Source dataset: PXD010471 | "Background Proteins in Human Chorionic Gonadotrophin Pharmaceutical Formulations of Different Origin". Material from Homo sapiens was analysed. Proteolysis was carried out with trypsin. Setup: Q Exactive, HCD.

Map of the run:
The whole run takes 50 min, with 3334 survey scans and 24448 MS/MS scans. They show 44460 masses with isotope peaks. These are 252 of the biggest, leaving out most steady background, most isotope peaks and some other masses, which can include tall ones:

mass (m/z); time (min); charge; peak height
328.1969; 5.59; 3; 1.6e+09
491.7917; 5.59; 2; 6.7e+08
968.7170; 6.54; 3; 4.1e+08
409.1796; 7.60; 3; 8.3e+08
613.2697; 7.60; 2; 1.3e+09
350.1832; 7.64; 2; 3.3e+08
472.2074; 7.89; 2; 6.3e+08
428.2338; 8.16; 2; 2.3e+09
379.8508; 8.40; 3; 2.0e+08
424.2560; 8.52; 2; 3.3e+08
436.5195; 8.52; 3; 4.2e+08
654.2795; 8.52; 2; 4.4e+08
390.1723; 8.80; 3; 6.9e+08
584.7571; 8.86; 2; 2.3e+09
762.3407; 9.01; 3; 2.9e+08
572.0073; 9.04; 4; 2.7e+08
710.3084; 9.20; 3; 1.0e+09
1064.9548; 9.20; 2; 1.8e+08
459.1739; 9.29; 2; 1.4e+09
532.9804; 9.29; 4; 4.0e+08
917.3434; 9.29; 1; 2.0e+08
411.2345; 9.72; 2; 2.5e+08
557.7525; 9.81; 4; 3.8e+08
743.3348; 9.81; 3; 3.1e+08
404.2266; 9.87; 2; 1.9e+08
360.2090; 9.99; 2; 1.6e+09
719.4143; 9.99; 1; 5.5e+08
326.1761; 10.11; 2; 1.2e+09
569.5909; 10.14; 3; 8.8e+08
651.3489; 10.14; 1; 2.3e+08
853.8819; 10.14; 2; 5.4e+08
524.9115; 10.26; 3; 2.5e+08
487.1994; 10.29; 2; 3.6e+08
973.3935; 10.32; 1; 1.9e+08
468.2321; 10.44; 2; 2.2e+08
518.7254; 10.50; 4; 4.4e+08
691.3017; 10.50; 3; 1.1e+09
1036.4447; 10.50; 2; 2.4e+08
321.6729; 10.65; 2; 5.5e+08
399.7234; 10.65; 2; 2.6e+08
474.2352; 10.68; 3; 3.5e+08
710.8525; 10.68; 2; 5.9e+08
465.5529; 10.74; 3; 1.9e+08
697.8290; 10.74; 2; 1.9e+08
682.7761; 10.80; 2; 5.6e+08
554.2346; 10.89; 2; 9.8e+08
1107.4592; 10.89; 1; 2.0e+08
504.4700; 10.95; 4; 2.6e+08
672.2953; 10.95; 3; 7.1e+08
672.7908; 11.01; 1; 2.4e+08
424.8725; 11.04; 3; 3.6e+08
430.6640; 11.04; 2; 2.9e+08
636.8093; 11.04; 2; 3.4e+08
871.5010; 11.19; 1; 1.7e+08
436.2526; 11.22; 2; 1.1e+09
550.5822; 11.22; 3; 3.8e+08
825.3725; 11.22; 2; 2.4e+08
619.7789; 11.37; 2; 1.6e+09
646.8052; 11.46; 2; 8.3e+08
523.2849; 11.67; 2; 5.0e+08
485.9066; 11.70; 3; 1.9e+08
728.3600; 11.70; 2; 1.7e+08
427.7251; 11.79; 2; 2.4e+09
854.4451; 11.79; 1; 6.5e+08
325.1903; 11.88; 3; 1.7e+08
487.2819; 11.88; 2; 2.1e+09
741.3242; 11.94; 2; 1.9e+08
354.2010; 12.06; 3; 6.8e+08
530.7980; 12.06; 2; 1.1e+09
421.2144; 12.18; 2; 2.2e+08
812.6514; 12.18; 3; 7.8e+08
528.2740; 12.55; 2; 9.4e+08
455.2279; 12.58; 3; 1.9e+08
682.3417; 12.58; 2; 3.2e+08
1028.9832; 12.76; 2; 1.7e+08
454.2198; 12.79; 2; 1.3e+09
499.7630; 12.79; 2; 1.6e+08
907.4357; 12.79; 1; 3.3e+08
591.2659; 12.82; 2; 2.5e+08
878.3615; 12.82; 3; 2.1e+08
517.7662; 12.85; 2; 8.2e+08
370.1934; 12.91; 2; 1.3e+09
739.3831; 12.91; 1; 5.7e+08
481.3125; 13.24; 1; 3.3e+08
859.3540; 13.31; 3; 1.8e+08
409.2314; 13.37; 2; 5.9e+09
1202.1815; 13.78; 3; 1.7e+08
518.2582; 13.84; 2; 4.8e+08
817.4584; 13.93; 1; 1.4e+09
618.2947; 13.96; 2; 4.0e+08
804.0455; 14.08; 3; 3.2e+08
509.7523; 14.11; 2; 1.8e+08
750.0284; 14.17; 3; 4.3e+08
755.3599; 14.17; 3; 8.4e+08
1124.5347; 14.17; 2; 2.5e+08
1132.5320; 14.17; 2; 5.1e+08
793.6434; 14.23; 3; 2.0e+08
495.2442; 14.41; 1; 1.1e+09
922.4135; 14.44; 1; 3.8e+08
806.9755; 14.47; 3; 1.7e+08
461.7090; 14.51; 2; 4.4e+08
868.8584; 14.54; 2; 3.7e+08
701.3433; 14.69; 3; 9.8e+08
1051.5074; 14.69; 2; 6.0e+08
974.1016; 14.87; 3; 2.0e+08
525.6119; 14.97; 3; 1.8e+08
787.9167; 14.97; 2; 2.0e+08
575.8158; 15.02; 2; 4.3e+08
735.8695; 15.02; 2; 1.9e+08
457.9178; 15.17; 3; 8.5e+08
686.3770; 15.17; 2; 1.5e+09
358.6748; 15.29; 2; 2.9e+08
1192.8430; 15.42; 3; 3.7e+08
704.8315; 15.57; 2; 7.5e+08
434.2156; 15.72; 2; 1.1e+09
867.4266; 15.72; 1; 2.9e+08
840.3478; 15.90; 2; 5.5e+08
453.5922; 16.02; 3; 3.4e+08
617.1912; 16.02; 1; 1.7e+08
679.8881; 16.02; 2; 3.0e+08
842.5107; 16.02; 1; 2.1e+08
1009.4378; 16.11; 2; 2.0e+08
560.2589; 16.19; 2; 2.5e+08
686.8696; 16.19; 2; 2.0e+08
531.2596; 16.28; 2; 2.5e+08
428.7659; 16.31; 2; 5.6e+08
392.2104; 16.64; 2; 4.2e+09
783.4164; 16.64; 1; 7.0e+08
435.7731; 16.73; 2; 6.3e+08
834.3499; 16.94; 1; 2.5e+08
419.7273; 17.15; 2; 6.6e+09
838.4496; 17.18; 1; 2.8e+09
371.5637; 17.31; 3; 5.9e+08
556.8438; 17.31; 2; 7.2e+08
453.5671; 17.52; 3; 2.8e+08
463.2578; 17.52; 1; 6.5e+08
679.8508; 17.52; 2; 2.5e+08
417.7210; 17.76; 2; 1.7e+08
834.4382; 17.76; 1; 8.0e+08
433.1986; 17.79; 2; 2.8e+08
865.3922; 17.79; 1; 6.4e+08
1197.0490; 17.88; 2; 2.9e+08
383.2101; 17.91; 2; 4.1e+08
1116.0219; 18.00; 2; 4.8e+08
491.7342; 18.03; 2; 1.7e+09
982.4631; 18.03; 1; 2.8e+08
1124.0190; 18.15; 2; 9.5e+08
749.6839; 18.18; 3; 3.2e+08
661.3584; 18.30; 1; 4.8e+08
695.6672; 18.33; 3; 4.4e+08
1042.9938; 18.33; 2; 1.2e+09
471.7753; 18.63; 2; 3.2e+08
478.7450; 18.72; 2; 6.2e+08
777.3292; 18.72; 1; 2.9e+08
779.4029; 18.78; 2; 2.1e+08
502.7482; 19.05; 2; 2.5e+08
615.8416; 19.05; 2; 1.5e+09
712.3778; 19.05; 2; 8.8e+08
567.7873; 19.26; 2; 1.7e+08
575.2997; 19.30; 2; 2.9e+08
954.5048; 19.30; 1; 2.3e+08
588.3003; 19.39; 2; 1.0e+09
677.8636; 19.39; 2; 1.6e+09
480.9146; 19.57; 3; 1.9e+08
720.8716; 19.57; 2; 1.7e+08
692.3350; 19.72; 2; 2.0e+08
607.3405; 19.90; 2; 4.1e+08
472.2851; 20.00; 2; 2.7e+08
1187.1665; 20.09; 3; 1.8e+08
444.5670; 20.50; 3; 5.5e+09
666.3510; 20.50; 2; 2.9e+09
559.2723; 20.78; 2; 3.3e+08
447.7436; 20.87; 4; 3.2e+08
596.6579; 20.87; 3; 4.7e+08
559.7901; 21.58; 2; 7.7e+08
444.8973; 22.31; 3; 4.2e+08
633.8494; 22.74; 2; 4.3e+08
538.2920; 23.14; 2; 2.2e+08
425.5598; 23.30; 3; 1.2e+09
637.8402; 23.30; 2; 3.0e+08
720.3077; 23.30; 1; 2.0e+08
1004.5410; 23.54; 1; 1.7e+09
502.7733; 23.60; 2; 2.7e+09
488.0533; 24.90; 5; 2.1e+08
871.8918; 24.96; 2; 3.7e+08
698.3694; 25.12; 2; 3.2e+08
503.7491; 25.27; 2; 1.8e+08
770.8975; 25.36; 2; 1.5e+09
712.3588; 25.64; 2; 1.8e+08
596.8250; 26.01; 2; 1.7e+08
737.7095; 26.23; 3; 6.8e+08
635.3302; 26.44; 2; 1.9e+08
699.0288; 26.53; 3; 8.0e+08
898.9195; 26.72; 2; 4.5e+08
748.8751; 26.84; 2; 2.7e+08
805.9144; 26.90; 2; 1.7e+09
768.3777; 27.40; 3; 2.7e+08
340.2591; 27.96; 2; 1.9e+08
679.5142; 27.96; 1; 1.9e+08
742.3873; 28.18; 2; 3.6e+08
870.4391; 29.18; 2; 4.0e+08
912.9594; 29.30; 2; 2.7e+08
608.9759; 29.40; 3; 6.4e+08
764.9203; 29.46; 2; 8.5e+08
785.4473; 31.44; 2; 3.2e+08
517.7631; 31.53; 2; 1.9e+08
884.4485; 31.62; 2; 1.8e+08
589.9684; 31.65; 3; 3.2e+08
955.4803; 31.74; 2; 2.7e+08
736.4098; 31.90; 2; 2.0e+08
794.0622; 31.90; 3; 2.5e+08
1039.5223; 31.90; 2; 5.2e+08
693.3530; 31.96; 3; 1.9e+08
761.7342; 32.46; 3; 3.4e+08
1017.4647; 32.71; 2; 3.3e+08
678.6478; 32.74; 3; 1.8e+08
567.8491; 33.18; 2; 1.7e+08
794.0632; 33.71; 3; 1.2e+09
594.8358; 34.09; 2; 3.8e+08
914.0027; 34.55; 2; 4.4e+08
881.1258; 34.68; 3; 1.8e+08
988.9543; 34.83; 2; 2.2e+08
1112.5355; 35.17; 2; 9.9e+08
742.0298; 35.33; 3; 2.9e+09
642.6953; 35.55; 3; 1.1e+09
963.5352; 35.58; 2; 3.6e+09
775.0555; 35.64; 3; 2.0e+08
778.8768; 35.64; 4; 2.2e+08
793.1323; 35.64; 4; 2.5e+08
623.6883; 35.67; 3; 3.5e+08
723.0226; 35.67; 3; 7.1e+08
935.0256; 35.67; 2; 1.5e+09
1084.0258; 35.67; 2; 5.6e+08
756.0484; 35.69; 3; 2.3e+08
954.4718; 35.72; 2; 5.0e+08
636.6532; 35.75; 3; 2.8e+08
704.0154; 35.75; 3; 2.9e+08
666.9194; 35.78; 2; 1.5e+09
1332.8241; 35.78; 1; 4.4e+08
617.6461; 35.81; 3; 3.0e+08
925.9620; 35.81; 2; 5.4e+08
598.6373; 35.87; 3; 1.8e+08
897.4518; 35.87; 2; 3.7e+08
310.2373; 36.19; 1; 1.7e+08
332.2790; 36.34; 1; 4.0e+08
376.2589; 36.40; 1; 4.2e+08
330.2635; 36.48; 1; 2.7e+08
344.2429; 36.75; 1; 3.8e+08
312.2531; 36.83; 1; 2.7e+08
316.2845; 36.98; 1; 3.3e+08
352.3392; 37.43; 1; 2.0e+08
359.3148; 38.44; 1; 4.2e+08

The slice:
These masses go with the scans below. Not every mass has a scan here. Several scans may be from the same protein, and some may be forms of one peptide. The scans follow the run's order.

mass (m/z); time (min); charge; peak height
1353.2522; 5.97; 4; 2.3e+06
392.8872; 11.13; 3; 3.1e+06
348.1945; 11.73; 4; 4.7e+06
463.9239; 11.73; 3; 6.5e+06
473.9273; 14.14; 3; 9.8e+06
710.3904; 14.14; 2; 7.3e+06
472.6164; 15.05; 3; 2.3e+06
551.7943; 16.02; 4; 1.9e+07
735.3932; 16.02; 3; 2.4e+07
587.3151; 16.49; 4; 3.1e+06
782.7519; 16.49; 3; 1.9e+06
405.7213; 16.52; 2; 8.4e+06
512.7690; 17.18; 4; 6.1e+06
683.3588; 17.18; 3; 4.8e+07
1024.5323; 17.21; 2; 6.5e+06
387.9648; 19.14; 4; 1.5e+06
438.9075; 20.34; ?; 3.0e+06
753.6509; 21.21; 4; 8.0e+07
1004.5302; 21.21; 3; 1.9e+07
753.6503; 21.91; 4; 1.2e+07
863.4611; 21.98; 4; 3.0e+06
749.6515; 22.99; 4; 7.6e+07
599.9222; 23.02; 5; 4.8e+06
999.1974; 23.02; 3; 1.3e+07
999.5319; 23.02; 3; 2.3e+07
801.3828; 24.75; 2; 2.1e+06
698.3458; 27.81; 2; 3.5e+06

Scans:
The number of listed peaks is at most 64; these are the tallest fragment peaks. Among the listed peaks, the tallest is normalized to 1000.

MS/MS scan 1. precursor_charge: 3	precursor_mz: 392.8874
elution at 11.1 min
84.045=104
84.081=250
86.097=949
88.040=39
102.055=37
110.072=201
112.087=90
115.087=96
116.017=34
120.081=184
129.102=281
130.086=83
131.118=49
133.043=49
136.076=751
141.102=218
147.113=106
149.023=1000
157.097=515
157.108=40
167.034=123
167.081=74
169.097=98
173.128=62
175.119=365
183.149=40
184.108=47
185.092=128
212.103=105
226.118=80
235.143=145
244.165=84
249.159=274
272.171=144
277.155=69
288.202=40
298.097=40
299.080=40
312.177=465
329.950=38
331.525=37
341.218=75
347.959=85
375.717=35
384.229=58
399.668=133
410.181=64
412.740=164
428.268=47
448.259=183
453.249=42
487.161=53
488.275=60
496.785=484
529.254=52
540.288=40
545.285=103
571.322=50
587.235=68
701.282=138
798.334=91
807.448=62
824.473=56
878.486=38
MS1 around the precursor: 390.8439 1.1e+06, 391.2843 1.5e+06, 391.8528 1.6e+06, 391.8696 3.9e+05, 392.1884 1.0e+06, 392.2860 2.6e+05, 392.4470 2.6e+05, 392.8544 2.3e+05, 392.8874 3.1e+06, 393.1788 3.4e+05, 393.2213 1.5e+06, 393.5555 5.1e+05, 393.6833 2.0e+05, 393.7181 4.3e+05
Putative IDs:
* SPPAGPLERPR (99%)
Source protein: Putative transmembrane protein INAFM2 (INAFM2, P0DMQ5)
Fragment matches: y1 = 175.119; y2 = 272.171; y3 = 428.268; y6++ = 384.229; y7 = 824.473; y7++ = 412.740; y8++ = 448.259; y9++ = 496.785; y9+++ = 331.525; b2 = 185.092; b9++ = 453.249; y1-H2O = 157.108; y4-NH3 = 540.288; y6-NH3++ = 375.717; y7-NH3 = 807.448; y8-NH3 = 878.486; y9-NH3++ = 488.275; b2-H2O = 167.081; a2 = 157.097; internal PAG = 226.118; E-H2O immonium = 84.045; L/I immonium = 86.097; E immonium = 102.055; R-NH3 immonium = 112.087

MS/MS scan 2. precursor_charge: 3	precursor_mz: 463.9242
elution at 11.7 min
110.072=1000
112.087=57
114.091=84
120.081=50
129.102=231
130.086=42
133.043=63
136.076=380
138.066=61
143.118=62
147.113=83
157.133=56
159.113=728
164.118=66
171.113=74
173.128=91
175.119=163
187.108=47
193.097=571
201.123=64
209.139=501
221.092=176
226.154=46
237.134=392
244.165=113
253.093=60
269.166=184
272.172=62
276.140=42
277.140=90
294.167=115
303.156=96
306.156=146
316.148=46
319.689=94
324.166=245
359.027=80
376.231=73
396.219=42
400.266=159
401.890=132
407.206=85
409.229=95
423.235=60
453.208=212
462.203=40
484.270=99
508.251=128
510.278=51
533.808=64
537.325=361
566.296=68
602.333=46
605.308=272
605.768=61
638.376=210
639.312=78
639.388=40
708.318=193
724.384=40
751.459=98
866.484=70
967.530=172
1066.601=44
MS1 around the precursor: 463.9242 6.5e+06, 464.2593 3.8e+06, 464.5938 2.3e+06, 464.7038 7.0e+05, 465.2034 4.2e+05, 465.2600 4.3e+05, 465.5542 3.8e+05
Putative IDs:
* SVHVTDLTHRPK (99%)
Source protein: Myeloid cell surface antigen CD33 (CD33, P20138)
Fragment matches: y1 = 147.113; y2 = 244.165; y3 = 400.266; y4 = 537.325; y4++ = 269.166; y5 = 638.376; y5++ = 319.689; y6 = 751.459; y6++ = 376.231; y7 = 866.484; y8 = 967.530; y8++ = 484.270; y9 = 1066.601; y9++ = 533.808; y10++ = 602.333; y10+++ = 401.890; b2 = 187.108; b3 = 324.166; b4 = 423.235; b6 = 639.312; y1-H2O = 129.102; y1-NH3 = 130.086; y2-H2O = 226.154; b3-H2O = 306.156; a2 = 159.113; internal VT-CO = 173.128; internal VT = 201.123; internal VH-CO = 209.139; internal VH = 237.134; internal HR = 294.167; internal VTD = 316.148; internal HVTD = 453.208; H immonium = 110.072; R-NH3 immonium = 112.087

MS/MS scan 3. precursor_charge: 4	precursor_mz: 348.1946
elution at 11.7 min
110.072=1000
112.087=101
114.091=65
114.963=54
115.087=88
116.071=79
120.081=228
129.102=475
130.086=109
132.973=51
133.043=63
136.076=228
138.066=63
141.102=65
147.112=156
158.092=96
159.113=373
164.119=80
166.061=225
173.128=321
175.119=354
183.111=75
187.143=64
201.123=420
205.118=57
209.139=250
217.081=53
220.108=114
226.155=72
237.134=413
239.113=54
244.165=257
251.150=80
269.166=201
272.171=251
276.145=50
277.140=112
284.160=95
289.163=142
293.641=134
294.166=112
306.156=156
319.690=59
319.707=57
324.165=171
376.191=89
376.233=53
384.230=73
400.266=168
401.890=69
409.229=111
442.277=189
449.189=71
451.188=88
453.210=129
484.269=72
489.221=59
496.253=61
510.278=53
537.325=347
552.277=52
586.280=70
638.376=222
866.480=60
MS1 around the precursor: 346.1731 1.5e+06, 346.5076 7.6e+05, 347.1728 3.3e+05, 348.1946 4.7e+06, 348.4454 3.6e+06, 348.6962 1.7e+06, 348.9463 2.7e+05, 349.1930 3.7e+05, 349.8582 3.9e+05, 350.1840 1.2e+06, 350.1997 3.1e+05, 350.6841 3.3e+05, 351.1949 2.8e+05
The same neutral mass as scan 2, at another charge and at about the same time. Recurring here: scan 2's y4, y4++, y5, y5++, y6++, y7, y8++ and y10+++.
Putative IDs:
* SVHVTDLTHRPK (99%)
Source protein: Myeloid cell surface antigen CD33 (CD33, P20138)
Fragment matches: y1 = 147.112; y2 = 244.165; y3 = 400.266; y4 = 537.325; y4++ = 269.166; y5 = 638.376; y5++ = 319.690; y6++ = 376.233; y7 = 866.480; y8++ = 484.269; y10+++ = 401.890; b3 = 324.165; y1-H2O = 129.102; y1-NH3 = 130.086; y2-H2O = 226.155; b3-H2O = 306.156; a2 = 159.113; internal HVTD = 453.210; H immonium = 110.072; R-NH3 immonium = 112.087

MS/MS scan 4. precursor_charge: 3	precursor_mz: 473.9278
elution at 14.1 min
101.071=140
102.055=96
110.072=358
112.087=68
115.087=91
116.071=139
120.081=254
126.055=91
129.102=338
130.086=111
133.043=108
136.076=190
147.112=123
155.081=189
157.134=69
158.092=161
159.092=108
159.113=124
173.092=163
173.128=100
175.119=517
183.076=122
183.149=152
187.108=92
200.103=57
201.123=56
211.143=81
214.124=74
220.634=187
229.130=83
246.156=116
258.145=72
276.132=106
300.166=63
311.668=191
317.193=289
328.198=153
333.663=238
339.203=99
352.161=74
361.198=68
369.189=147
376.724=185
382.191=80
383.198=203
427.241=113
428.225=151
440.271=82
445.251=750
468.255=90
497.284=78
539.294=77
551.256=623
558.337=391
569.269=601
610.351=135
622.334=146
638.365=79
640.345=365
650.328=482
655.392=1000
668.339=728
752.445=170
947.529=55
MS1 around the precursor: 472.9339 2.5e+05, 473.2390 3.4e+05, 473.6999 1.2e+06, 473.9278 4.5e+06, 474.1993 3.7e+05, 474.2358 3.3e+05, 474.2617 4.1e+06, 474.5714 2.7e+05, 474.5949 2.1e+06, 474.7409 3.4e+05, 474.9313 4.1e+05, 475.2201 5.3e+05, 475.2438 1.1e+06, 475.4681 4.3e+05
Putative IDs:
* EAPRDVPPLQAAR (99%)
Source protein: Putative transmembrane protein INAFM2 (INAFM2, P0DMQ5)
Fragment matches: y1 = 175.119; y2 = 246.156; y3 = 317.193; y4 = 445.251; y5 = 558.337; y6 = 655.392; y6++ = 328.198; y7 = 752.445; y7++ = 376.724; y11++ = 610.351; b5 = 569.269; b6 = 668.339; b7++ = 383.198; y1-NH3 = 158.092; y2-NH3 = 229.130; y3-NH3 = 300.166; y4-H2O = 427.241; y4-NH3 = 428.225; y6-NH3 = 638.365; b2-H2O = 183.076; b5-H2O = 551.256; b5-H2O++ = 276.132; b6-H2O = 650.328; a1 = 102.055; a2 = 173.092; a6 = 640.345; precursor-NH3+++ = 468.255; internal PL-CO = 183.149; internal QA = 200.103; internal PL = 211.143; internal PLQ = 339.203; internal PRD = 369.189; Q immonium = 101.071; R-NH3 immonium = 112.087

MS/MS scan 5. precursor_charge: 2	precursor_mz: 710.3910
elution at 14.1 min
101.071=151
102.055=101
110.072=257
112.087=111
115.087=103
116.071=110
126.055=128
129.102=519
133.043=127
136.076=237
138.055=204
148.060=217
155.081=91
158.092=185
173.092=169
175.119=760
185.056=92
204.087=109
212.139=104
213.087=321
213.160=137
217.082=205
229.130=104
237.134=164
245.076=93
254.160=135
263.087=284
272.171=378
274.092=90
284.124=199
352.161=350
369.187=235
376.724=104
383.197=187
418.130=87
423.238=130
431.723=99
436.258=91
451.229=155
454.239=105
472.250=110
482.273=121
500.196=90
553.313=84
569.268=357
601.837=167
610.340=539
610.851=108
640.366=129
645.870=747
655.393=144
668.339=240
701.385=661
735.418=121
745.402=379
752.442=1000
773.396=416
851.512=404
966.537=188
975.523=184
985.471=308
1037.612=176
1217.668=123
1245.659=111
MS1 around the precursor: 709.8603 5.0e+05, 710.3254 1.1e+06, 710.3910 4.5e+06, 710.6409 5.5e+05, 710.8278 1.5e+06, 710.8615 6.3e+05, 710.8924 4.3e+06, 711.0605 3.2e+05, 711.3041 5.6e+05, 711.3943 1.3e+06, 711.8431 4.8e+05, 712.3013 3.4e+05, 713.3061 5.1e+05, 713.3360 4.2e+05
Same neutral mass as scan 4, at another charge and at about the same time. The peaks in common include scan 4's b5, b6, b7++, y1, y6, y7, y7++ and y11++.
Putative IDs:
* EAPRDVPPLQAAR (99%)
Source protein: Putative transmembrane protein INAFM2 (INAFM2, P0DMQ5)
Fragment matches: y1 = 175.119; y6 = 655.393; y7 = 752.442; y7++ = 376.724; y8 = 851.512; y9 = 966.537; y11++ = 610.340; y12++ = 645.870; b4 = 454.239; b5 = 569.268; b6 = 668.339; b7++ = 383.197; b8++ = 431.723; b9 = 975.523; b12 = 1245.659; y1-NH3 = 158.092; y2-NH3 = 229.130; y7-NH3 = 735.418; y10-NH3++ = 553.313; y11-NH3++ = 601.837; a1 = 102.055; a2 = 173.092; a12 = 1217.668; precursor-H2O++ = 701.385; internal PR = 254.160; internal PRD = 369.187; internal PPLQ = 436.258; Q immonium = 101.071; R-NH3 immonium = 112.087

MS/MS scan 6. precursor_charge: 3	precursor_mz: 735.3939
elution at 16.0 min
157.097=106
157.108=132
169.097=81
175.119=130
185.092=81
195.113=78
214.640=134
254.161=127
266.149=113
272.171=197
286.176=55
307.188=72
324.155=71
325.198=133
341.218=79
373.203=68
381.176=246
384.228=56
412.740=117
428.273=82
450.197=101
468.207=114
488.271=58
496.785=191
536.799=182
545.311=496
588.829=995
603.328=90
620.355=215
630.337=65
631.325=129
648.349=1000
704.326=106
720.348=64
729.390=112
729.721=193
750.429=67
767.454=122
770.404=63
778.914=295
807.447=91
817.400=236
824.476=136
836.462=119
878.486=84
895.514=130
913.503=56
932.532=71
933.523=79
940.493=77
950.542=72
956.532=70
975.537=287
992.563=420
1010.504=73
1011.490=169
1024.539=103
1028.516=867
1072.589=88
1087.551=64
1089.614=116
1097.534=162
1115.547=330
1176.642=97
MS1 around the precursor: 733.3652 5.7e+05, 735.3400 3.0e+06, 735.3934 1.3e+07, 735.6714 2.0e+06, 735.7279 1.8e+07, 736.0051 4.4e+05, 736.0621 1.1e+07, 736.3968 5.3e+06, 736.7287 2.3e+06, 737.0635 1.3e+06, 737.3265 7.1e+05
Relative to scan 1, the neutral mass is about 1027.52 Da heavier. Recurring here: scan 1's y1, y2, y3, y6++, y7, y7++ and y9++.
Putative IDs:
* RPAPPEPPADSPPAGPLERPR (99%)
Source protein: Putative transmembrane protein INAFM2 (INAFM2, P0DMQ5)
Fragment matches: y1 = 175.119; y2 = 272.171; y3 = 428.273; y3++ = 214.640; y6 = 767.454; y6++ = 384.228; y7 = 824.476; y7++ = 412.740; y8 = 895.514; y9 = 992.563; y9++ = 496.785; y10 = 1089.614; y10++ = 545.311; y11 = 1176.642; y11++ = 588.829; y15++ = 778.914; y18++ = 940.493; y20++ = 1024.539; b2 = 254.161; b3 = 325.198; b6 = 648.349; b7++ = 373.203; b10 = 1028.516; b11 = 1115.547; y1-H2O = 157.108; y6-NH3 = 750.429; y7-NH3 = 807.447; y8-NH3 = 878.486; y9-NH3 = 975.537; y9-NH3++ = 488.271; y10-NH3 = 1072.589; y10-NH3++ = 536.799; y15-NH3++ = 770.404; b3-H2O = 307.188; b6-H2O = 630.337; b6-NH3 = 631.325; b10-H2O = 1010.504; b10-NH3 = 1011.490; b11-H2O = 1097.534; a6 = 620.355; a11 = 1087.551; precursor-H2O+++ = 729.390; precursor-NH3+++ = 729.721; internal SP-CO = 157.097; internal PA = 169.097; internal SP = 185.092; internal PP = 195.113; internal PAP = 266.149; internal PPE = 324.155; internal PPAD = 381.176; internal PPADS = 468.207

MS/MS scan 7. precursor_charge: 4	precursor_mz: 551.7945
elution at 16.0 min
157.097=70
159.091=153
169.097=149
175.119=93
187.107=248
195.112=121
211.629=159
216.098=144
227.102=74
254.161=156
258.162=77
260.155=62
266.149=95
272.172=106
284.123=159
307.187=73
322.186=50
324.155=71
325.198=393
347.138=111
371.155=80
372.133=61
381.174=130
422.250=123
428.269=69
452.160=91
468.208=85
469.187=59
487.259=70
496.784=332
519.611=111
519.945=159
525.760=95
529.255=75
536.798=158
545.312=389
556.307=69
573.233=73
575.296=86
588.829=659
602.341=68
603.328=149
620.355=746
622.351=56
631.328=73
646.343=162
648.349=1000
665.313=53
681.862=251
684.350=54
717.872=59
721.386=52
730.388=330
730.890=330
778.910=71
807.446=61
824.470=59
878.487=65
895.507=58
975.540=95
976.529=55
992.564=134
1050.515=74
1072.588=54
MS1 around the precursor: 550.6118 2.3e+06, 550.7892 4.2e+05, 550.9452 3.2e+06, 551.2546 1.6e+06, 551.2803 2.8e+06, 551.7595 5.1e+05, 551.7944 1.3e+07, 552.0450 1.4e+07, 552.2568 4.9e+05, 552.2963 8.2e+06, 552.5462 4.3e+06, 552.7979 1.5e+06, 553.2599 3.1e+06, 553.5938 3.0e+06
The same neutral mass as scan 6, at another charge and at about the same time. Shared peaks include scan 6's y3, y7, y8, y9, y9++, y10++, y11++ and y15++.
Putative IDs:
* RPAPPEPPADSPPAGPLERPR (99%)
Source protein: Putative transmembrane protein INAFM2 (INAFM2, P0DMQ5)
Fragment matches: y1 = 175.119; y2 = 272.172; y3 = 428.269; y7 = 824.470; y8 = 895.507; y9 = 992.564; y9++ = 496.784; y10++ = 545.312; y11++ = 588.829; y12++ = 646.343; y13++ = 681.862; y14++ = 730.388; y14+++ = 487.259; y15++ = 778.910; y15+++ = 519.611; b2 = 254.161; b3 = 325.198; b4 = 422.250; b4++ = 211.629; b5++ = 260.155; b6 = 648.349; y7-NH3 = 807.446; y8-NH3 = 878.487; y9-NH3 = 975.540; y10-NH3 = 1072.588; y10-NH3++ = 536.798; y14-H2O++ = 721.386; b3-H2O = 307.187; b6-NH3 = 631.328; a6 = 620.355; internal PA = 169.097; internal PP = 195.112; internal PE = 227.102; internal PAP = 266.149; internal PAD = 284.123; internal PPE = 324.155; internal PADS = 371.155; internal PPAD = 381.174; internal PPADS = 468.208; y15+++ 13C = 519.945; y14++ 13C = 730.890

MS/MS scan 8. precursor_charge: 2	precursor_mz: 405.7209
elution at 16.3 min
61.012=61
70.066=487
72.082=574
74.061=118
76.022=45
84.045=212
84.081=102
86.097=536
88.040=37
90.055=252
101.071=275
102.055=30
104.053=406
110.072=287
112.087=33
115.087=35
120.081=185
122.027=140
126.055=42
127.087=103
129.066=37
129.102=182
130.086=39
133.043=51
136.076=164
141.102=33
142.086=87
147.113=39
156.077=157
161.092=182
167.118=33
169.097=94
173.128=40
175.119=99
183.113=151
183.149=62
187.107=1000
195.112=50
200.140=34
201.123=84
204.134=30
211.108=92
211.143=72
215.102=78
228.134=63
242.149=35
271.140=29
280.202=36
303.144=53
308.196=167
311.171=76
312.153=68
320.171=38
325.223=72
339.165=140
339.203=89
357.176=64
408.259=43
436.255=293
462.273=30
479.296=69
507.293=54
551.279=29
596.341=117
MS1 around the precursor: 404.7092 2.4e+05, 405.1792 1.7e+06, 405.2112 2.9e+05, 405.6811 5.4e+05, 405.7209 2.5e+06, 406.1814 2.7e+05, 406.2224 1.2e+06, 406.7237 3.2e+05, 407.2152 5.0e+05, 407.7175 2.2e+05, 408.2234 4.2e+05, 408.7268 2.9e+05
Putative IDs: no reliable match

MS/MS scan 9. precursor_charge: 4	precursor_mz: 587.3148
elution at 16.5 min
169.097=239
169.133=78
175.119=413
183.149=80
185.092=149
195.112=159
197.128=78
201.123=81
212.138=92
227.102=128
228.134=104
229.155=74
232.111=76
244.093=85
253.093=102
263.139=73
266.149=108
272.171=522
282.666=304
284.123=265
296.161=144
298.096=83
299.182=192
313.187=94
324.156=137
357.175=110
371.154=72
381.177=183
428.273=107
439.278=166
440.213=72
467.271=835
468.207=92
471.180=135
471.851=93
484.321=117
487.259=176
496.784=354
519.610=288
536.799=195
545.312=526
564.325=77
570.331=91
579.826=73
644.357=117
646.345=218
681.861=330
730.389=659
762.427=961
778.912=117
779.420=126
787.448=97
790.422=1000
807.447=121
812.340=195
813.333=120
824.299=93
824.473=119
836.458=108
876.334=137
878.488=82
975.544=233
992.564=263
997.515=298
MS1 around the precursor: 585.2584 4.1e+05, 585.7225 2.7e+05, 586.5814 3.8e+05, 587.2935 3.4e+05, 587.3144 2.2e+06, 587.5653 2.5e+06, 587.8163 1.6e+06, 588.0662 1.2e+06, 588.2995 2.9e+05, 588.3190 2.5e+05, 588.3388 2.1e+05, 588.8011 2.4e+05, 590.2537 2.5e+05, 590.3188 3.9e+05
Relative to scan 6, this peptide measures about 142.07 Da heavier. The peaks in common include scan 6's y1, y2, y3, y7, y9, y9++, y10++ and y15++. Shifted by that mass: that scan's b3 to 467.271 (b5 here), b6 to 790.422 (b8 here).
Putative IDs:
* AARPAPPEPPADSPPAGPLERPR (99%)
Source protein: Putative transmembrane protein INAFM2 (INAFM2, P0DMQ5)
Fragment matches: y1 = 175.119; y2 = 272.171; y3 = 428.273; y7 = 824.473; y9 = 992.564; y9++ = 496.784; y10++ = 545.312; y12++ = 646.345; y13++ = 681.861; y14++ = 730.389; y14+++ = 487.259; y15++ = 778.912; y15+++ = 519.610; b3 = 299.182; b5 = 467.271; b6 = 564.325; b6++ = 282.666; b8 = 790.422; y7-NH3 = 807.447; y8-NH3 = 878.488; y9-NH3 = 975.544; y10-NH3++ = 536.799; y11-H2O++ = 579.826; b7-NH3 = 644.357; a5 = 439.278; a8 = 762.427; internal PA = 169.097; internal SP = 185.092; internal PP = 195.112; internal PE = 227.102; internal PAP = 266.149; internal PAD = 284.123; internal PPE = 324.156; internal PADS = 371.154; internal PPAD = 381.177; internal PPADS = 468.207; y15++ 13C = 779.420

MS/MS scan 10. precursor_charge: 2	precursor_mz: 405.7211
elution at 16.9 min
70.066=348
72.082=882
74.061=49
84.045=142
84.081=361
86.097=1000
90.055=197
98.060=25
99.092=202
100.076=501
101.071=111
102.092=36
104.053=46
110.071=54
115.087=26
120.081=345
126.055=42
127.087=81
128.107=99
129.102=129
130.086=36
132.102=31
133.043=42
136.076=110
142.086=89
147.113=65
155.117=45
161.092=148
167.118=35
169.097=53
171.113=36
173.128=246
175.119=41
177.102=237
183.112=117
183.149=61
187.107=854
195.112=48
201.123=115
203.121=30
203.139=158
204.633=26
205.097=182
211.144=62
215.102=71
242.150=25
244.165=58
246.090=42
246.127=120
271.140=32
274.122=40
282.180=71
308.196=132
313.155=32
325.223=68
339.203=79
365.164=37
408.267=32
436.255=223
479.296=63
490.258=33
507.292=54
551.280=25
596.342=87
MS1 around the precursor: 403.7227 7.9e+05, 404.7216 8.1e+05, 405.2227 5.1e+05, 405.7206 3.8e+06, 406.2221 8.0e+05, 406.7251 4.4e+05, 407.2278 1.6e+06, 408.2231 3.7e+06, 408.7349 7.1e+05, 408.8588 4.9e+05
Putative IDs: none found

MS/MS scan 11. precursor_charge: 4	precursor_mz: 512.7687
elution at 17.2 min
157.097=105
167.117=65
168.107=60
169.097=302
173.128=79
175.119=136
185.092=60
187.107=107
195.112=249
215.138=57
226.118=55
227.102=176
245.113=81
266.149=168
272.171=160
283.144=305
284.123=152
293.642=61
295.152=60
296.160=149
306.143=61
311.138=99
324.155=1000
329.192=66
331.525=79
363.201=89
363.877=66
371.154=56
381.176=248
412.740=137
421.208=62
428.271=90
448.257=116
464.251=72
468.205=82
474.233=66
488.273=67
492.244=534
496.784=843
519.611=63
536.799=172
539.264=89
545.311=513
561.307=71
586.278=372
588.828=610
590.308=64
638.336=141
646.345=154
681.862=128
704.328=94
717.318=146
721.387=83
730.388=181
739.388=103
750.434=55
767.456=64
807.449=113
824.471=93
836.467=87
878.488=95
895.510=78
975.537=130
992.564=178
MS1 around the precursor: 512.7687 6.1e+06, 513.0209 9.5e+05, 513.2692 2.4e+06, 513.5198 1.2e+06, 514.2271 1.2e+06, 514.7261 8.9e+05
Against scan 7, this peptide measures about 156.10 Da lighter. The peaks in common include scan 7's y9, y9++, y10++, y11++, y12++, y13++, y14++ and y15+++. Moved by the same mass: scan 7's b3 to 169.097 (b2 here), b4 to 266.149 (b3 here), b6 to 492.244 (b5 here).
Putative IDs:
* PAPPEPPADSPPAGPLERPR (99%)
Source protein: Putative transmembrane protein INAFM2 (INAFM2, P0DMQ5)
Fragment matches: y1 = 175.119; y2 = 272.171; y3 = 428.271; y6 = 767.456; y7 = 824.471; y7++ = 412.740; y8 = 895.510; y8++ = 448.257; y9 = 992.564; y9++ = 496.784; y9+++ = 331.525; y10++ = 545.311; y10+++ = 363.877; y11++ = 588.828; y12++ = 646.345; y13++ = 681.862; y14++ = 730.388; y15+++ = 519.611; b2 = 169.097; b3 = 266.149; b4 = 363.201; b5 = 492.244; y7-NH3 = 807.449; y8-NH3 = 878.488; y9-NH3 = 975.537; y9-NH3++ = 488.273; y10-NH3++ = 536.799; b5-H2O = 474.233; a5 = 464.251; internal SP-CO = 157.097; internal PP-CO = 167.117; internal SP = 185.092; internal PP = 195.112; internal PAG = 226.118; internal PE = 227.102; internal PAD = 284.123; internal PPE-H2O = 306.143; internal PPE = 324.155; internal PADS = 371.154; internal PPAD = 381.176; internal PPEP = 421.208; internal PPADS = 468.205

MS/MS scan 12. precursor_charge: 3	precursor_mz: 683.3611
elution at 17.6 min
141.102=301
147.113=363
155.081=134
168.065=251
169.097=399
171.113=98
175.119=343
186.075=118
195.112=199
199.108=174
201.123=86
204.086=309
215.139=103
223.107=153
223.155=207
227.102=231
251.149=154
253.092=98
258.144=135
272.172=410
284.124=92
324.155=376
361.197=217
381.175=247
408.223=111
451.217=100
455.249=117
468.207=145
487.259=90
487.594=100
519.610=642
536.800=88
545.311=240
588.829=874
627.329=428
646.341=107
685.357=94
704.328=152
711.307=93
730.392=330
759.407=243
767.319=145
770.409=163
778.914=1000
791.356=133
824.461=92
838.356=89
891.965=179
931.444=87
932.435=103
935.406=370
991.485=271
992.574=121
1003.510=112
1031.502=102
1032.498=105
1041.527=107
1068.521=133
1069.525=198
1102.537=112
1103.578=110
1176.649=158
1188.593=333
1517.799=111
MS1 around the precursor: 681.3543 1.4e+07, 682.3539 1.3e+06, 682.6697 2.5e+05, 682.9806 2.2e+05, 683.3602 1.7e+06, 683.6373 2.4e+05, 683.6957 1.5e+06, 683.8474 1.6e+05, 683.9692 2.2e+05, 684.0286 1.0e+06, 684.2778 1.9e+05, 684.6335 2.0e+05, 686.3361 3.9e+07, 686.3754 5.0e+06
Same neutral mass as scan 11, in a different charge state and at about the same time. Recurring here: that scan's b2, y1, y2, y9, y10++, y11++, y12++ and y14++.
Putative IDs:
* PAPPEPPADSPPAGPLERPR (99%)
Source protein: Putative transmembrane protein INAFM2 (INAFM2, P0DMQ5)
Fragment matches: y1 = 175.119; y2 = 272.172; y9 = 992.574; y10++ = 545.311; y11 = 1176.649; y11++ = 588.829; y12++ = 646.341; y14++ = 730.392; y15++ = 778.914; y17++ = 891.965; y18+++ = 627.329; b2 = 169.097; y10-NH3++ = 536.800; y15-NH3++ = 770.409; a2 = 141.102; internal PAD = 284.124; internal PPE = 324.155; internal PPAD = 381.175; internal PPADS = 468.207

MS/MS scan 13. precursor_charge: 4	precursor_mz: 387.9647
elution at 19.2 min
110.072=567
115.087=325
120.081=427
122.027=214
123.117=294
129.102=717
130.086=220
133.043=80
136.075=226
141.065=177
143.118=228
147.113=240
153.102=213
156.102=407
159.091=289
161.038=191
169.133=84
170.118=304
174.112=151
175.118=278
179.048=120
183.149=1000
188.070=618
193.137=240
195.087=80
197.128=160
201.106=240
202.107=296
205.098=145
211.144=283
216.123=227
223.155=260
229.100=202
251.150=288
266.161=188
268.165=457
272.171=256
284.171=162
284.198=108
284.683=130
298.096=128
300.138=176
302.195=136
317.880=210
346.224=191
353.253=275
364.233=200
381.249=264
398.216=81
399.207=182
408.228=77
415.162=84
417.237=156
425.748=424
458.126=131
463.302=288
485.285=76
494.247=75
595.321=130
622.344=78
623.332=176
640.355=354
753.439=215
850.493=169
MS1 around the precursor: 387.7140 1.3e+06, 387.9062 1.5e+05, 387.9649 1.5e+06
Putative IDs:
* IGIPMADPINKNHK as its M+1 isotope (99%)
Source protein: Inactive tyrosine-protein kinase transmembrane receptor ROR1 (ROR1, Q01973)
Fragment matches: y1 = 147.113; y2 = 284.171; y3 = 398.216; y5 = 640.355; y6 = 753.439; y7 = 850.493; y7++ = 425.748; b3 = 284.198; b4 = 381.249; y1-H2O = 129.102; y1-NH3 = 130.086; y2-H2O = 266.161; y5-NH3 = 623.332; y7-NH3++ = 417.237; b2-H2O = 153.102; a2 = 143.118; a4 = 353.253; internal GIP = 268.165; internal PMA = 300.138; internal GIPM = 399.207; internal NKNH = 494.247; H immonium = 110.072

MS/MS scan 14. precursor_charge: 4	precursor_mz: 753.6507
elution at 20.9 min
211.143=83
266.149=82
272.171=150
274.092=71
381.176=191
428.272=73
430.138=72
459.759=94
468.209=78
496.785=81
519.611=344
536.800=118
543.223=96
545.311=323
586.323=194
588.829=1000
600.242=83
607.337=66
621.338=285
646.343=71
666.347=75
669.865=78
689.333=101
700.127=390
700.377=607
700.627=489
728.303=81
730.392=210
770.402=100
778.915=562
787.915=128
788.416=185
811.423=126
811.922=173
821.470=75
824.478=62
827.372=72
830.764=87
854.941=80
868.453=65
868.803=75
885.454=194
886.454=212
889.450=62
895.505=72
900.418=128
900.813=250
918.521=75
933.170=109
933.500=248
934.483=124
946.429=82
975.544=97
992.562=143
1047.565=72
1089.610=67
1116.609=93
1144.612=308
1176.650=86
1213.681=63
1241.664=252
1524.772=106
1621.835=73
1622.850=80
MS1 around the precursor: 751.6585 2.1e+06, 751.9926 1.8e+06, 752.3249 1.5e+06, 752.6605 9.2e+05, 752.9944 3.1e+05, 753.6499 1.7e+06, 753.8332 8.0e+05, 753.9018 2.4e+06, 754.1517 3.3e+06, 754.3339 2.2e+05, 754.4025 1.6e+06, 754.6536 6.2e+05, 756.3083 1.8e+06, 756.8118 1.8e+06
Compared with scan 9, this peptide measures about 665.34 Da heavier. The peaks in common include scan 9's y7, y9, y9++, y10++, y12++, y14++, y15++ and y15+++.
Putative IDs:
* DVPPLQAARPAPP[Oxidation]EPPADSPPAGPLERPR (50%)
* DVP[Oxidation]PLQAARPAPPEPPADSPPAGPLERPR (5%)
* DVPP[Oxidation]LQAARPAPPEPPADSPPAGPLERPR (5%)
* DVPPLQAARPAP[Oxidation]PEPPADSPPAGPLERPR (5%)
* another sequence or form (35%)
These differ only in where the modification sits.
Source protein: Putative transmembrane protein INAFM2 (INAFM2, P0DMQ5), if the peptide is right
Fragment matches (first sequence): y2 = 272.171; y3 = 428.272; y7 = 824.478; y8 = 895.505; y9 = 992.562; y9++ = 496.785; y10 = 1089.610; y10++ = 545.311; y11 = 1176.650; y11++ = 588.829; y12++ = 646.343; y14++ = 730.392; y15++ = 778.915; y15+++ = 519.611; y24+++ = 830.764; y25+++ = 868.453; y26+++ = 900.813; y27+++ = 933.170; y27++++ = 700.127; b11 = 1116.609; b12 = 1213.681; b12++ = 607.337; y9-NH3 = 975.544; y10-NH3++ = 536.800; y15-NH3++ = 770.402; internal PL = 211.143; internal PAP = 266.149; internal PPAD = 381.176; internal PPADS = 468.209; y27++++ 13C = 700.377; y27++++ 13C2 = 700.627; y27+++ 13C = 933.500

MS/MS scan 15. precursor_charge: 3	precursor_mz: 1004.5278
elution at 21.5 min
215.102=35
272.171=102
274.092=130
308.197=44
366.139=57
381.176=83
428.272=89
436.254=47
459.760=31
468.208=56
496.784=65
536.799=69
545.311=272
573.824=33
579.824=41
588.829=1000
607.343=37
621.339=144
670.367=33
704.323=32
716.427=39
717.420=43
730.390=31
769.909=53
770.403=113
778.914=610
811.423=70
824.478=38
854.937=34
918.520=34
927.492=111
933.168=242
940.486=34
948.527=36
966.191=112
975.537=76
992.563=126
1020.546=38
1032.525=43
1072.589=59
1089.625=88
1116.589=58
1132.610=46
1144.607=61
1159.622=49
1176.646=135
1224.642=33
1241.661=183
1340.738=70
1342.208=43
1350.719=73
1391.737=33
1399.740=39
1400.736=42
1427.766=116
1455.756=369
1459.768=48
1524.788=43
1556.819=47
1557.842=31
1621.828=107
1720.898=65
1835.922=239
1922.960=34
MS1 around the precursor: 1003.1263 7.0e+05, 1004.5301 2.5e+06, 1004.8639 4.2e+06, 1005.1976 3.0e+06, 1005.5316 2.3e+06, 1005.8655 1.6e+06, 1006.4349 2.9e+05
Putative IDs:
* DVPPLQAARP[Oxidation]APPEPPADSPPAGPLERPR (40%)
* another sequence or form (60%)
Source protein: Putative transmembrane protein INAFM2 (INAFM2, P0DMQ5), if the peptide is right
Fragment matches: y2 = 272.171; y3 = 428.272; y7 = 824.478; y9 = 992.563; y9++ = 496.784; y10 = 1089.625; y10++ = 545.311; y11 = 1176.646; y11++ = 588.829; y14 = 1459.768; y14++ = 730.390; y15 = 1556.819; y15++ = 778.914; y18++ = 940.486; y20++ = 1032.525; y26++ = 1350.719; y27+++ = 933.168; y28+++ = 966.191; b2 = 215.102; b9 = 948.527; b11 = 1132.610; b14 = 1455.756; b17 = 1720.898; b18 = 1835.922; b19 = 1922.960; y9-NH3 = 975.537; y10-NH3 = 1072.589; y10-NH3++ = 536.799; y11-NH3 = 1159.622; y11-H2O++ = 579.824; y15-H2O++ = 769.909; y15-NH3++ = 770.403; y26-NH3++ = 1342.208; a14 = 1427.766; internal PPL = 308.197; internal PPAD = 381.176; internal PPLQ = 436.254; internal PPADS = 468.208

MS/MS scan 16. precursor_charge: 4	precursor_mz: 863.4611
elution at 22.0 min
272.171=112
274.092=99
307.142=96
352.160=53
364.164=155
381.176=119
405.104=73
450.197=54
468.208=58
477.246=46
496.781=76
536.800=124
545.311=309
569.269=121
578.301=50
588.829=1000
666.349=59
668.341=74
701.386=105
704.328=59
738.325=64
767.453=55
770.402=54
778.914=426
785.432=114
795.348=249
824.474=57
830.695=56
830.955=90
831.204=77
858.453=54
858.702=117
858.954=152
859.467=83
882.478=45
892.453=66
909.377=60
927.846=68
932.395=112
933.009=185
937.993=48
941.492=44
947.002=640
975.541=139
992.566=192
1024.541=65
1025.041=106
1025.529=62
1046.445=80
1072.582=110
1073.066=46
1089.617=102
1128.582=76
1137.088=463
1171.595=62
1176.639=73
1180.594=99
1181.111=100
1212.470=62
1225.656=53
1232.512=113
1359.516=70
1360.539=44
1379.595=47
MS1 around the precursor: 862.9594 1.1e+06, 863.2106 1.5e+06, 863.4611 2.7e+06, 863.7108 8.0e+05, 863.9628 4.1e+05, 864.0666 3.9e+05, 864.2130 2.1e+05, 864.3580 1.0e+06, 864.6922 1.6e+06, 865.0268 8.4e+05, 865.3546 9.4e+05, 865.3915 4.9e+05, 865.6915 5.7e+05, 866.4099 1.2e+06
Putative IDs:
* EAPRDVPPLQAARPAPPEPPADSPPAGPLERPR as its M+2 isotope (90%)
Source protein: Putative transmembrane protein INAFM2 (INAFM2, P0DMQ5)
Fragment matches: y2 = 272.171; y6 = 767.453; y7 = 824.474; y9 = 992.566; y9++ = 496.781; y10 = 1089.617; y10++ = 545.311; y11 = 1176.639; y11++ = 588.829; y15++ = 778.914; y20++ = 1024.541; y27+++ = 927.846; y32++++ = 830.695; b5 = 569.269; b6 = 668.341; b9 = 975.541; b13++ = 701.386; b15++ = 785.432; b17++ = 882.478; b18++ = 947.002; b22++ = 1137.088; b23++ = 1180.594; y10-NH3 = 1072.582; y10-NH3++ = 536.800; y15-NH3++ = 770.402; b18-H2O++ = 937.993; b22-NH3++ = 1128.582; b23-H2O++ = 1171.595; precursor-H2O++++ = 858.453; precursor-NH3++++ = 858.702; internal PPAD = 381.176; internal PPADS = 468.208; precursor-NH3++++ 13C = 858.954; y20++ 13C = 1025.041

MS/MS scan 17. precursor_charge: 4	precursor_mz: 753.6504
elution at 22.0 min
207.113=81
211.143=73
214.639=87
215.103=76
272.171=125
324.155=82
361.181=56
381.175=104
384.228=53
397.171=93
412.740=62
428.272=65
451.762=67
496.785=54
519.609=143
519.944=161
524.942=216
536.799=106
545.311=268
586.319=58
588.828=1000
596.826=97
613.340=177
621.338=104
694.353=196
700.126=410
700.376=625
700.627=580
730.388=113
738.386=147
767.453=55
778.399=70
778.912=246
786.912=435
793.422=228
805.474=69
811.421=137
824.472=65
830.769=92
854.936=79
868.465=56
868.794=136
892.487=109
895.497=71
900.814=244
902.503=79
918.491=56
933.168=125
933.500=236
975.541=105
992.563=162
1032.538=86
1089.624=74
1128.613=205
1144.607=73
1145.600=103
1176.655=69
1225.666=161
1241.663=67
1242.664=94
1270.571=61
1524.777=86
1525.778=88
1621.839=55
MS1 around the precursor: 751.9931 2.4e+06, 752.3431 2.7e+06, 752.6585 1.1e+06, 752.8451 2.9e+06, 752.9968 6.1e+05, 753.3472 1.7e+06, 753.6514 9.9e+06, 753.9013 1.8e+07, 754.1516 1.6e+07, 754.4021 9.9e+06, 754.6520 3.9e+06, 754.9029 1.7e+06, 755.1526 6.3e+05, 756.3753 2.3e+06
Putative IDs:
* DVPPLQAARPAPPEPP[Oxidation]ADSPPAGPLERPR (30%)
* DVPPLQAARPAPPEP[Oxidation]PADSPPAGPLERPR (20%)
* DVPPLQAARP[Oxidation]APPEPPADSPPAGPLERPR (5%)
* DVPPLQAARPAP[Oxidation]PEPPADSPPAGPLERPR (5%)
* another sequence or form (40%)
These differ only in where the modification sits.
Source protein: Putative transmembrane protein INAFM2 (INAFM2, P0DMQ5), if the peptide is right
Fragment matches (first sequence): y2 = 272.171; y3 = 428.272; y3++ = 214.639; y6 = 767.453; y6++ = 384.228; y7 = 824.472; y7++ = 412.740; y8 = 895.497; y9 = 992.563; y9++ = 496.785; y10 = 1089.624; y10++ = 545.311; y11 = 1176.655; y11++ = 588.828; y14++ = 738.386; y15++ = 786.912; y15+++ = 524.942; y20++ = 1032.538; y24+++ = 830.769; y25+++ = 868.465; y26+++ = 900.814; y27+++ = 933.168; y27++++ = 700.126; b2 = 215.103; y9-NH3 = 975.541; y10-NH3++ = 536.799; y15-NH3++ = 778.399; internal PL = 211.143; internal PPE = 324.155; internal PP[Oxidation]AD = 397.171; y27++++ 13C = 700.376; y27++++ 13C2 = 700.627; y25+++ 13C = 868.794; y27+++ 13C = 933.500

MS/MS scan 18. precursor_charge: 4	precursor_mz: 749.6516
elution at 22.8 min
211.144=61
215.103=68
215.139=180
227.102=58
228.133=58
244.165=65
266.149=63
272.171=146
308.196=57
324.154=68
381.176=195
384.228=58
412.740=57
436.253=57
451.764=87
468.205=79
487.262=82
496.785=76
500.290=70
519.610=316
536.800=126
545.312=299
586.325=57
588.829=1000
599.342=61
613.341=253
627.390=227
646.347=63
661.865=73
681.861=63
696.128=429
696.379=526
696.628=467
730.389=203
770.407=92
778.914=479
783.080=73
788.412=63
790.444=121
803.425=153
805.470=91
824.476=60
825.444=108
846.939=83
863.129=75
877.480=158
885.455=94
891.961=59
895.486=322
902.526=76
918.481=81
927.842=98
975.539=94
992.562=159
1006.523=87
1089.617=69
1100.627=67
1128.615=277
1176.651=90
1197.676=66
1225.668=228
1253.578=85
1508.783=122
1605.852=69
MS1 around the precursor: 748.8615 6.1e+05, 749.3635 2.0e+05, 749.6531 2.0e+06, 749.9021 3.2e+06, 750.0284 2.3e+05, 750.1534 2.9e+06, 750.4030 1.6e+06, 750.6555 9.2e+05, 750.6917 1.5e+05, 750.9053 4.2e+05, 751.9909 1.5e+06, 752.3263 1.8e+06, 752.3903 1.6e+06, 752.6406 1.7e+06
Against scan 9, this peptide measures about 649.35 Da heavier. Shared peaks include that scan's y9++, y10++, y12++, y13++, y14++, y14+++, y15++ and y15+++.
Putative IDs:
* DVPPLQAARPAPPEPPADSPPAGPLERPR (99%)
Source protein: Putative transmembrane protein INAFM2 (INAFM2, P0DMQ5)
Fragment matches: y2 = 272.171; y6++ = 384.228; y7 = 824.476; y7++ = 412.740; y9 = 992.562; y9++ = 496.785; y10 = 1089.617; y10++ = 545.312; y11 = 1176.651; y11++ = 588.829; y12++ = 646.347; y13++ = 681.861; y14++ = 730.389; y14+++ = 487.262; y15++ = 778.914; y15+++ = 519.610; y17++ = 891.961; y24+++ = 825.444; y25+++ = 863.129; y26+++ = 895.486; y27+++ = 927.842; y27++++ = 696.128; b2 = 215.103; y9-NH3 = 975.539; y10-NH3++ = 536.800; y15-NH3++ = 770.407; internal PL = 211.144; internal PE = 227.102; internal PAP = 266.149; internal PPL = 308.196; internal PPE = 324.154; internal PPAD = 381.176; internal PPLQ = 436.253; y27++++ 13C = 696.379; y27++++ 13C2 = 696.628

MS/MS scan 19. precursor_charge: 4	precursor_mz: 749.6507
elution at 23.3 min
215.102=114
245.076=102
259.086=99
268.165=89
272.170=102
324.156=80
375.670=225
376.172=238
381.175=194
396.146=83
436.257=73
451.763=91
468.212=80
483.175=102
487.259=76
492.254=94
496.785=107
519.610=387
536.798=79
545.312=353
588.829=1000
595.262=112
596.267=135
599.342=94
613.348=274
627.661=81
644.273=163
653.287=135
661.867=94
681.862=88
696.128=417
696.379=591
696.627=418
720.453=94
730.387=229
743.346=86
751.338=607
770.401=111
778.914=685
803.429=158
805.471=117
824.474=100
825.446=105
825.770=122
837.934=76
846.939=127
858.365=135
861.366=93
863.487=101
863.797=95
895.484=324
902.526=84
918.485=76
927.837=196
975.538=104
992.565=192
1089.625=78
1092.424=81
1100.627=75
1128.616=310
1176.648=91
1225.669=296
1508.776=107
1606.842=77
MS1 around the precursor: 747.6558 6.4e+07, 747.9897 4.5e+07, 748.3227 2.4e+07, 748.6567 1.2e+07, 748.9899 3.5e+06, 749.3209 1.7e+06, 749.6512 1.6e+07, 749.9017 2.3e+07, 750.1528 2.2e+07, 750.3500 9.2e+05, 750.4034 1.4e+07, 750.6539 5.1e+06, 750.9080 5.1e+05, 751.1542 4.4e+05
The same precursor as scan 18. Shared peaks include scan 18's y13++, y14++, y14+++, y15++, y15+++, y26+++, y27+++ and y27++++.
Putative IDs:
* DVPPLQAARPAPPEPPADSPPAGPLERPR (90%)
Source protein: Putative transmembrane protein INAFM2 (INAFM2, P0DMQ5)
Fragment matches: y2 = 272.170; y7 = 824.474; y9 = 992.565; y9++ = 496.785; y10 = 1089.625; y10++ = 545.312; y11 = 1176.648; y11++ = 588.829; y13++ = 681.862; y14++ = 730.387; y14+++ = 487.259; y15++ = 778.914; y15+++ = 519.610; y26+++ = 895.484; y27+++ = 927.837; y27++++ = 696.128; b2 = 215.102; y9-NH3 = 975.538; y10-NH3++ = 536.798; y15-NH3++ = 770.401; internal GPL = 268.165; internal PPE = 324.156; internal PPAD = 381.175; internal PPLQ = 436.257; internal PPADS = 468.212; y27++++ 13C = 696.379; y27++++ 13C2 = 696.627

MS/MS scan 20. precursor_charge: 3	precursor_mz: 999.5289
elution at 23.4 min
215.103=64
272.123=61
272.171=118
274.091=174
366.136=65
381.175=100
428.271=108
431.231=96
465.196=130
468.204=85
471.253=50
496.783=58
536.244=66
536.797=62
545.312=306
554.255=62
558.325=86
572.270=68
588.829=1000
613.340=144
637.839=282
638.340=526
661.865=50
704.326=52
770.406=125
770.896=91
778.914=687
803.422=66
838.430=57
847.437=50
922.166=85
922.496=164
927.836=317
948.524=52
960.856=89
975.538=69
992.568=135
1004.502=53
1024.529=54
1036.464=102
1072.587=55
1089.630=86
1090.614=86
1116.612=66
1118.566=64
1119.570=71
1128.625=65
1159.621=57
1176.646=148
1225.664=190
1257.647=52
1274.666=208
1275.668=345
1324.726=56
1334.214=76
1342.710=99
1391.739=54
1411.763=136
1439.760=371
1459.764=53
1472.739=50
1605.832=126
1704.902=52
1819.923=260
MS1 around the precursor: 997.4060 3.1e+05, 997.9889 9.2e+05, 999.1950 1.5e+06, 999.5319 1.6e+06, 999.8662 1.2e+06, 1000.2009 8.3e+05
Putative IDs:
* DVPPLQAARPAPPEPPADSPPAGPLERPR as its M+1 isotope (90%)
Source protein: Putative transmembrane protein INAFM2 (INAFM2, P0DMQ5)
Fragment matches: y2 = 272.171; y3 = 428.271; y9 = 992.568; y9++ = 496.783; y10 = 1089.630; y10++ = 545.312; y11 = 1176.646; y11++ = 588.829; y14 = 1459.764; y15++ = 778.914; y20++ = 1024.529; y26++ = 1342.710; y28+++ = 960.856; b2 = 215.103; b9 = 948.524; b11 = 1116.612; b14 = 1439.760; b17 = 1704.902; b18 = 1819.923; y9-NH3 = 975.538; y10-NH3 = 1072.587; y10-NH3++ = 536.797; y11-NH3 = 1159.621; y12-NH3 = 1274.666; y15-NH3++ = 770.406; y26-NH3++ = 1334.214; b26-H2O++ = 1275.668; a14 = 1411.763; internal PPAD = 381.175

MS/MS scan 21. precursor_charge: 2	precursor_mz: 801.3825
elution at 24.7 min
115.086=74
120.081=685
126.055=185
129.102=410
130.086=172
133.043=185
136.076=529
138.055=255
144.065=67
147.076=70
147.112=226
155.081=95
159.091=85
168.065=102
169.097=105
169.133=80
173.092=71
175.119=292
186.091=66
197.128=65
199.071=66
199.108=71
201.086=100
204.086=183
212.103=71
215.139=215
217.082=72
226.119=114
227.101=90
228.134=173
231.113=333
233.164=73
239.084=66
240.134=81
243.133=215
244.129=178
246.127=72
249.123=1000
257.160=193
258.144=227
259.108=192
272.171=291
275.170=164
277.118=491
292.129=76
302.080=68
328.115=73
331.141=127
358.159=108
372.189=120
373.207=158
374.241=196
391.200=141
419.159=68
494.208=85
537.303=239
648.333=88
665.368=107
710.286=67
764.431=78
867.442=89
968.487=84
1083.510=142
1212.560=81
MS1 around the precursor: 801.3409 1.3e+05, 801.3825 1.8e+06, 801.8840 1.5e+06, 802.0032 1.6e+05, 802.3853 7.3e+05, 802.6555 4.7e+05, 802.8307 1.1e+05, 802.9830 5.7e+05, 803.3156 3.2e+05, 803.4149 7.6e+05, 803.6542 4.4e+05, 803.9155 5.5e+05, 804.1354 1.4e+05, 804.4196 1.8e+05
Putative IDs:
* EFLEDTCVQYVQK (99%)
Source protein: Endothelial protein C receptor (PROCR, Q9UNN8)
Fragment matches: y1 = 147.112; y2 = 275.170; y3 = 374.241; y4 = 537.303; y5 = 665.368; y6 = 764.431; y7 = 867.442; y8 = 968.487; y9 = 1083.510; y10 = 1212.560; b2 = 277.118; y1-H2O = 129.102; y1-NH3 = 130.086; y2-H2O = 257.160; y2-NH3 = 258.144; y5-NH3 = 648.333; b2-H2O = 259.108; b3-H2O = 372.189; a2 = 249.123; internal DT-H2O = 199.071; internal LE-CO = 215.139; internal DT = 217.082; internal VQ = 228.134; internal LE = 243.133; internal QY = 292.129; internal CVQ = 331.141; internal LED = 358.159; internal VQY = 391.200; internal DTCV = 419.159; internal CVQY = 494.208; F immonium = 120.081; Y immonium = 136.076

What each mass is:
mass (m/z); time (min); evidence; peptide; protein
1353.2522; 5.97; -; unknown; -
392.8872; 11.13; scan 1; SPPAGPLERPR; INAFM2
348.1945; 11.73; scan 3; SVHVTDLTHRPK; CD33
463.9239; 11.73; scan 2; SVHVTDLTHRPK; CD33
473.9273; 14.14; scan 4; EAPRDVPPLQAAR; INAFM2
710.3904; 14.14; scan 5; EAPRDVPPLQAAR; INAFM2
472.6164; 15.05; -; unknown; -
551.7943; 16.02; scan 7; RPAPPEPPADSPPAGPLERPR; INAFM2
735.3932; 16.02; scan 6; RPAPPEPPADSPPAGPLERPR; INAFM2
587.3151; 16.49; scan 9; AARPAPPEPPADSPPAGPLERPR; INAFM2
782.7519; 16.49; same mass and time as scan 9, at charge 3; AARPAPPEPPADSPPAGPLERPR; INAFM2
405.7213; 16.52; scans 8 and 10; unknown; -
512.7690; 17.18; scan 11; PAPPEPPADSPPAGPLERPR; INAFM2
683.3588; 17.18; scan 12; PAPPEPPADSPPAGPLERPR; INAFM2
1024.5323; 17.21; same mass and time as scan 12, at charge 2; PAPPEPPADSPPAGPLERPR; INAFM2
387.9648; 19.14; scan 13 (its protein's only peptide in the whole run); IGIPMADPINKNHK as its M+1 isotope; ROR1 (rests on one peptide)
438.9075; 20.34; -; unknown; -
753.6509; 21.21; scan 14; DVPPLQAARPAPP[Oxidation]EPPADSPPAGPLERPR (uncertain); INAFM2, if the peptide is right
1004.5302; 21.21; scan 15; DVPPLQAARP[Oxidation]APPEPPADSPPAGPLERPR (only a guess); INAFM2, if the peptide is right
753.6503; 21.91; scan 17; DVPPLQAARPAPPEPP[Oxidation]ADSPPAGPLERPR (only a guess); INAFM2, if the peptide is right
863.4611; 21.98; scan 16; EAPRDVPPLQAARPAPPEPPADSPPAGPLERPR as its M+2 isotope; INAFM2
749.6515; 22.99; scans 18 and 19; DVPPLQAARPAPPEPPADSPPAGPLERPR; INAFM2
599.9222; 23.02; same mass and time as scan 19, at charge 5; DVPPLQAARPAPPEPPADSPPAGPLERPR; INAFM2
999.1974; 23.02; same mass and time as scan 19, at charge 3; DVPPLQAARPAPPEPPADSPPAGPLERPR; INAFM2
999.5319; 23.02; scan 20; DVPPLQAARPAPPEPPADSPPAGPLERPR as its M+1 isotope; INAFM2
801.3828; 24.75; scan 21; EFLEDTCVQYVQK; PROCR
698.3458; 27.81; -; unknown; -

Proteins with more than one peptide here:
- Scans 1, 4, 5, 6, 7, 9, 11, 12, 16, 18, 19 and 20: 7 peptides of Putative transmembrane protein INAFM2 (INAFM2, P0DMQ5). These scans cover residues 105-137 of its 153 residues. Scans 14, 15 and 17 may belong here too.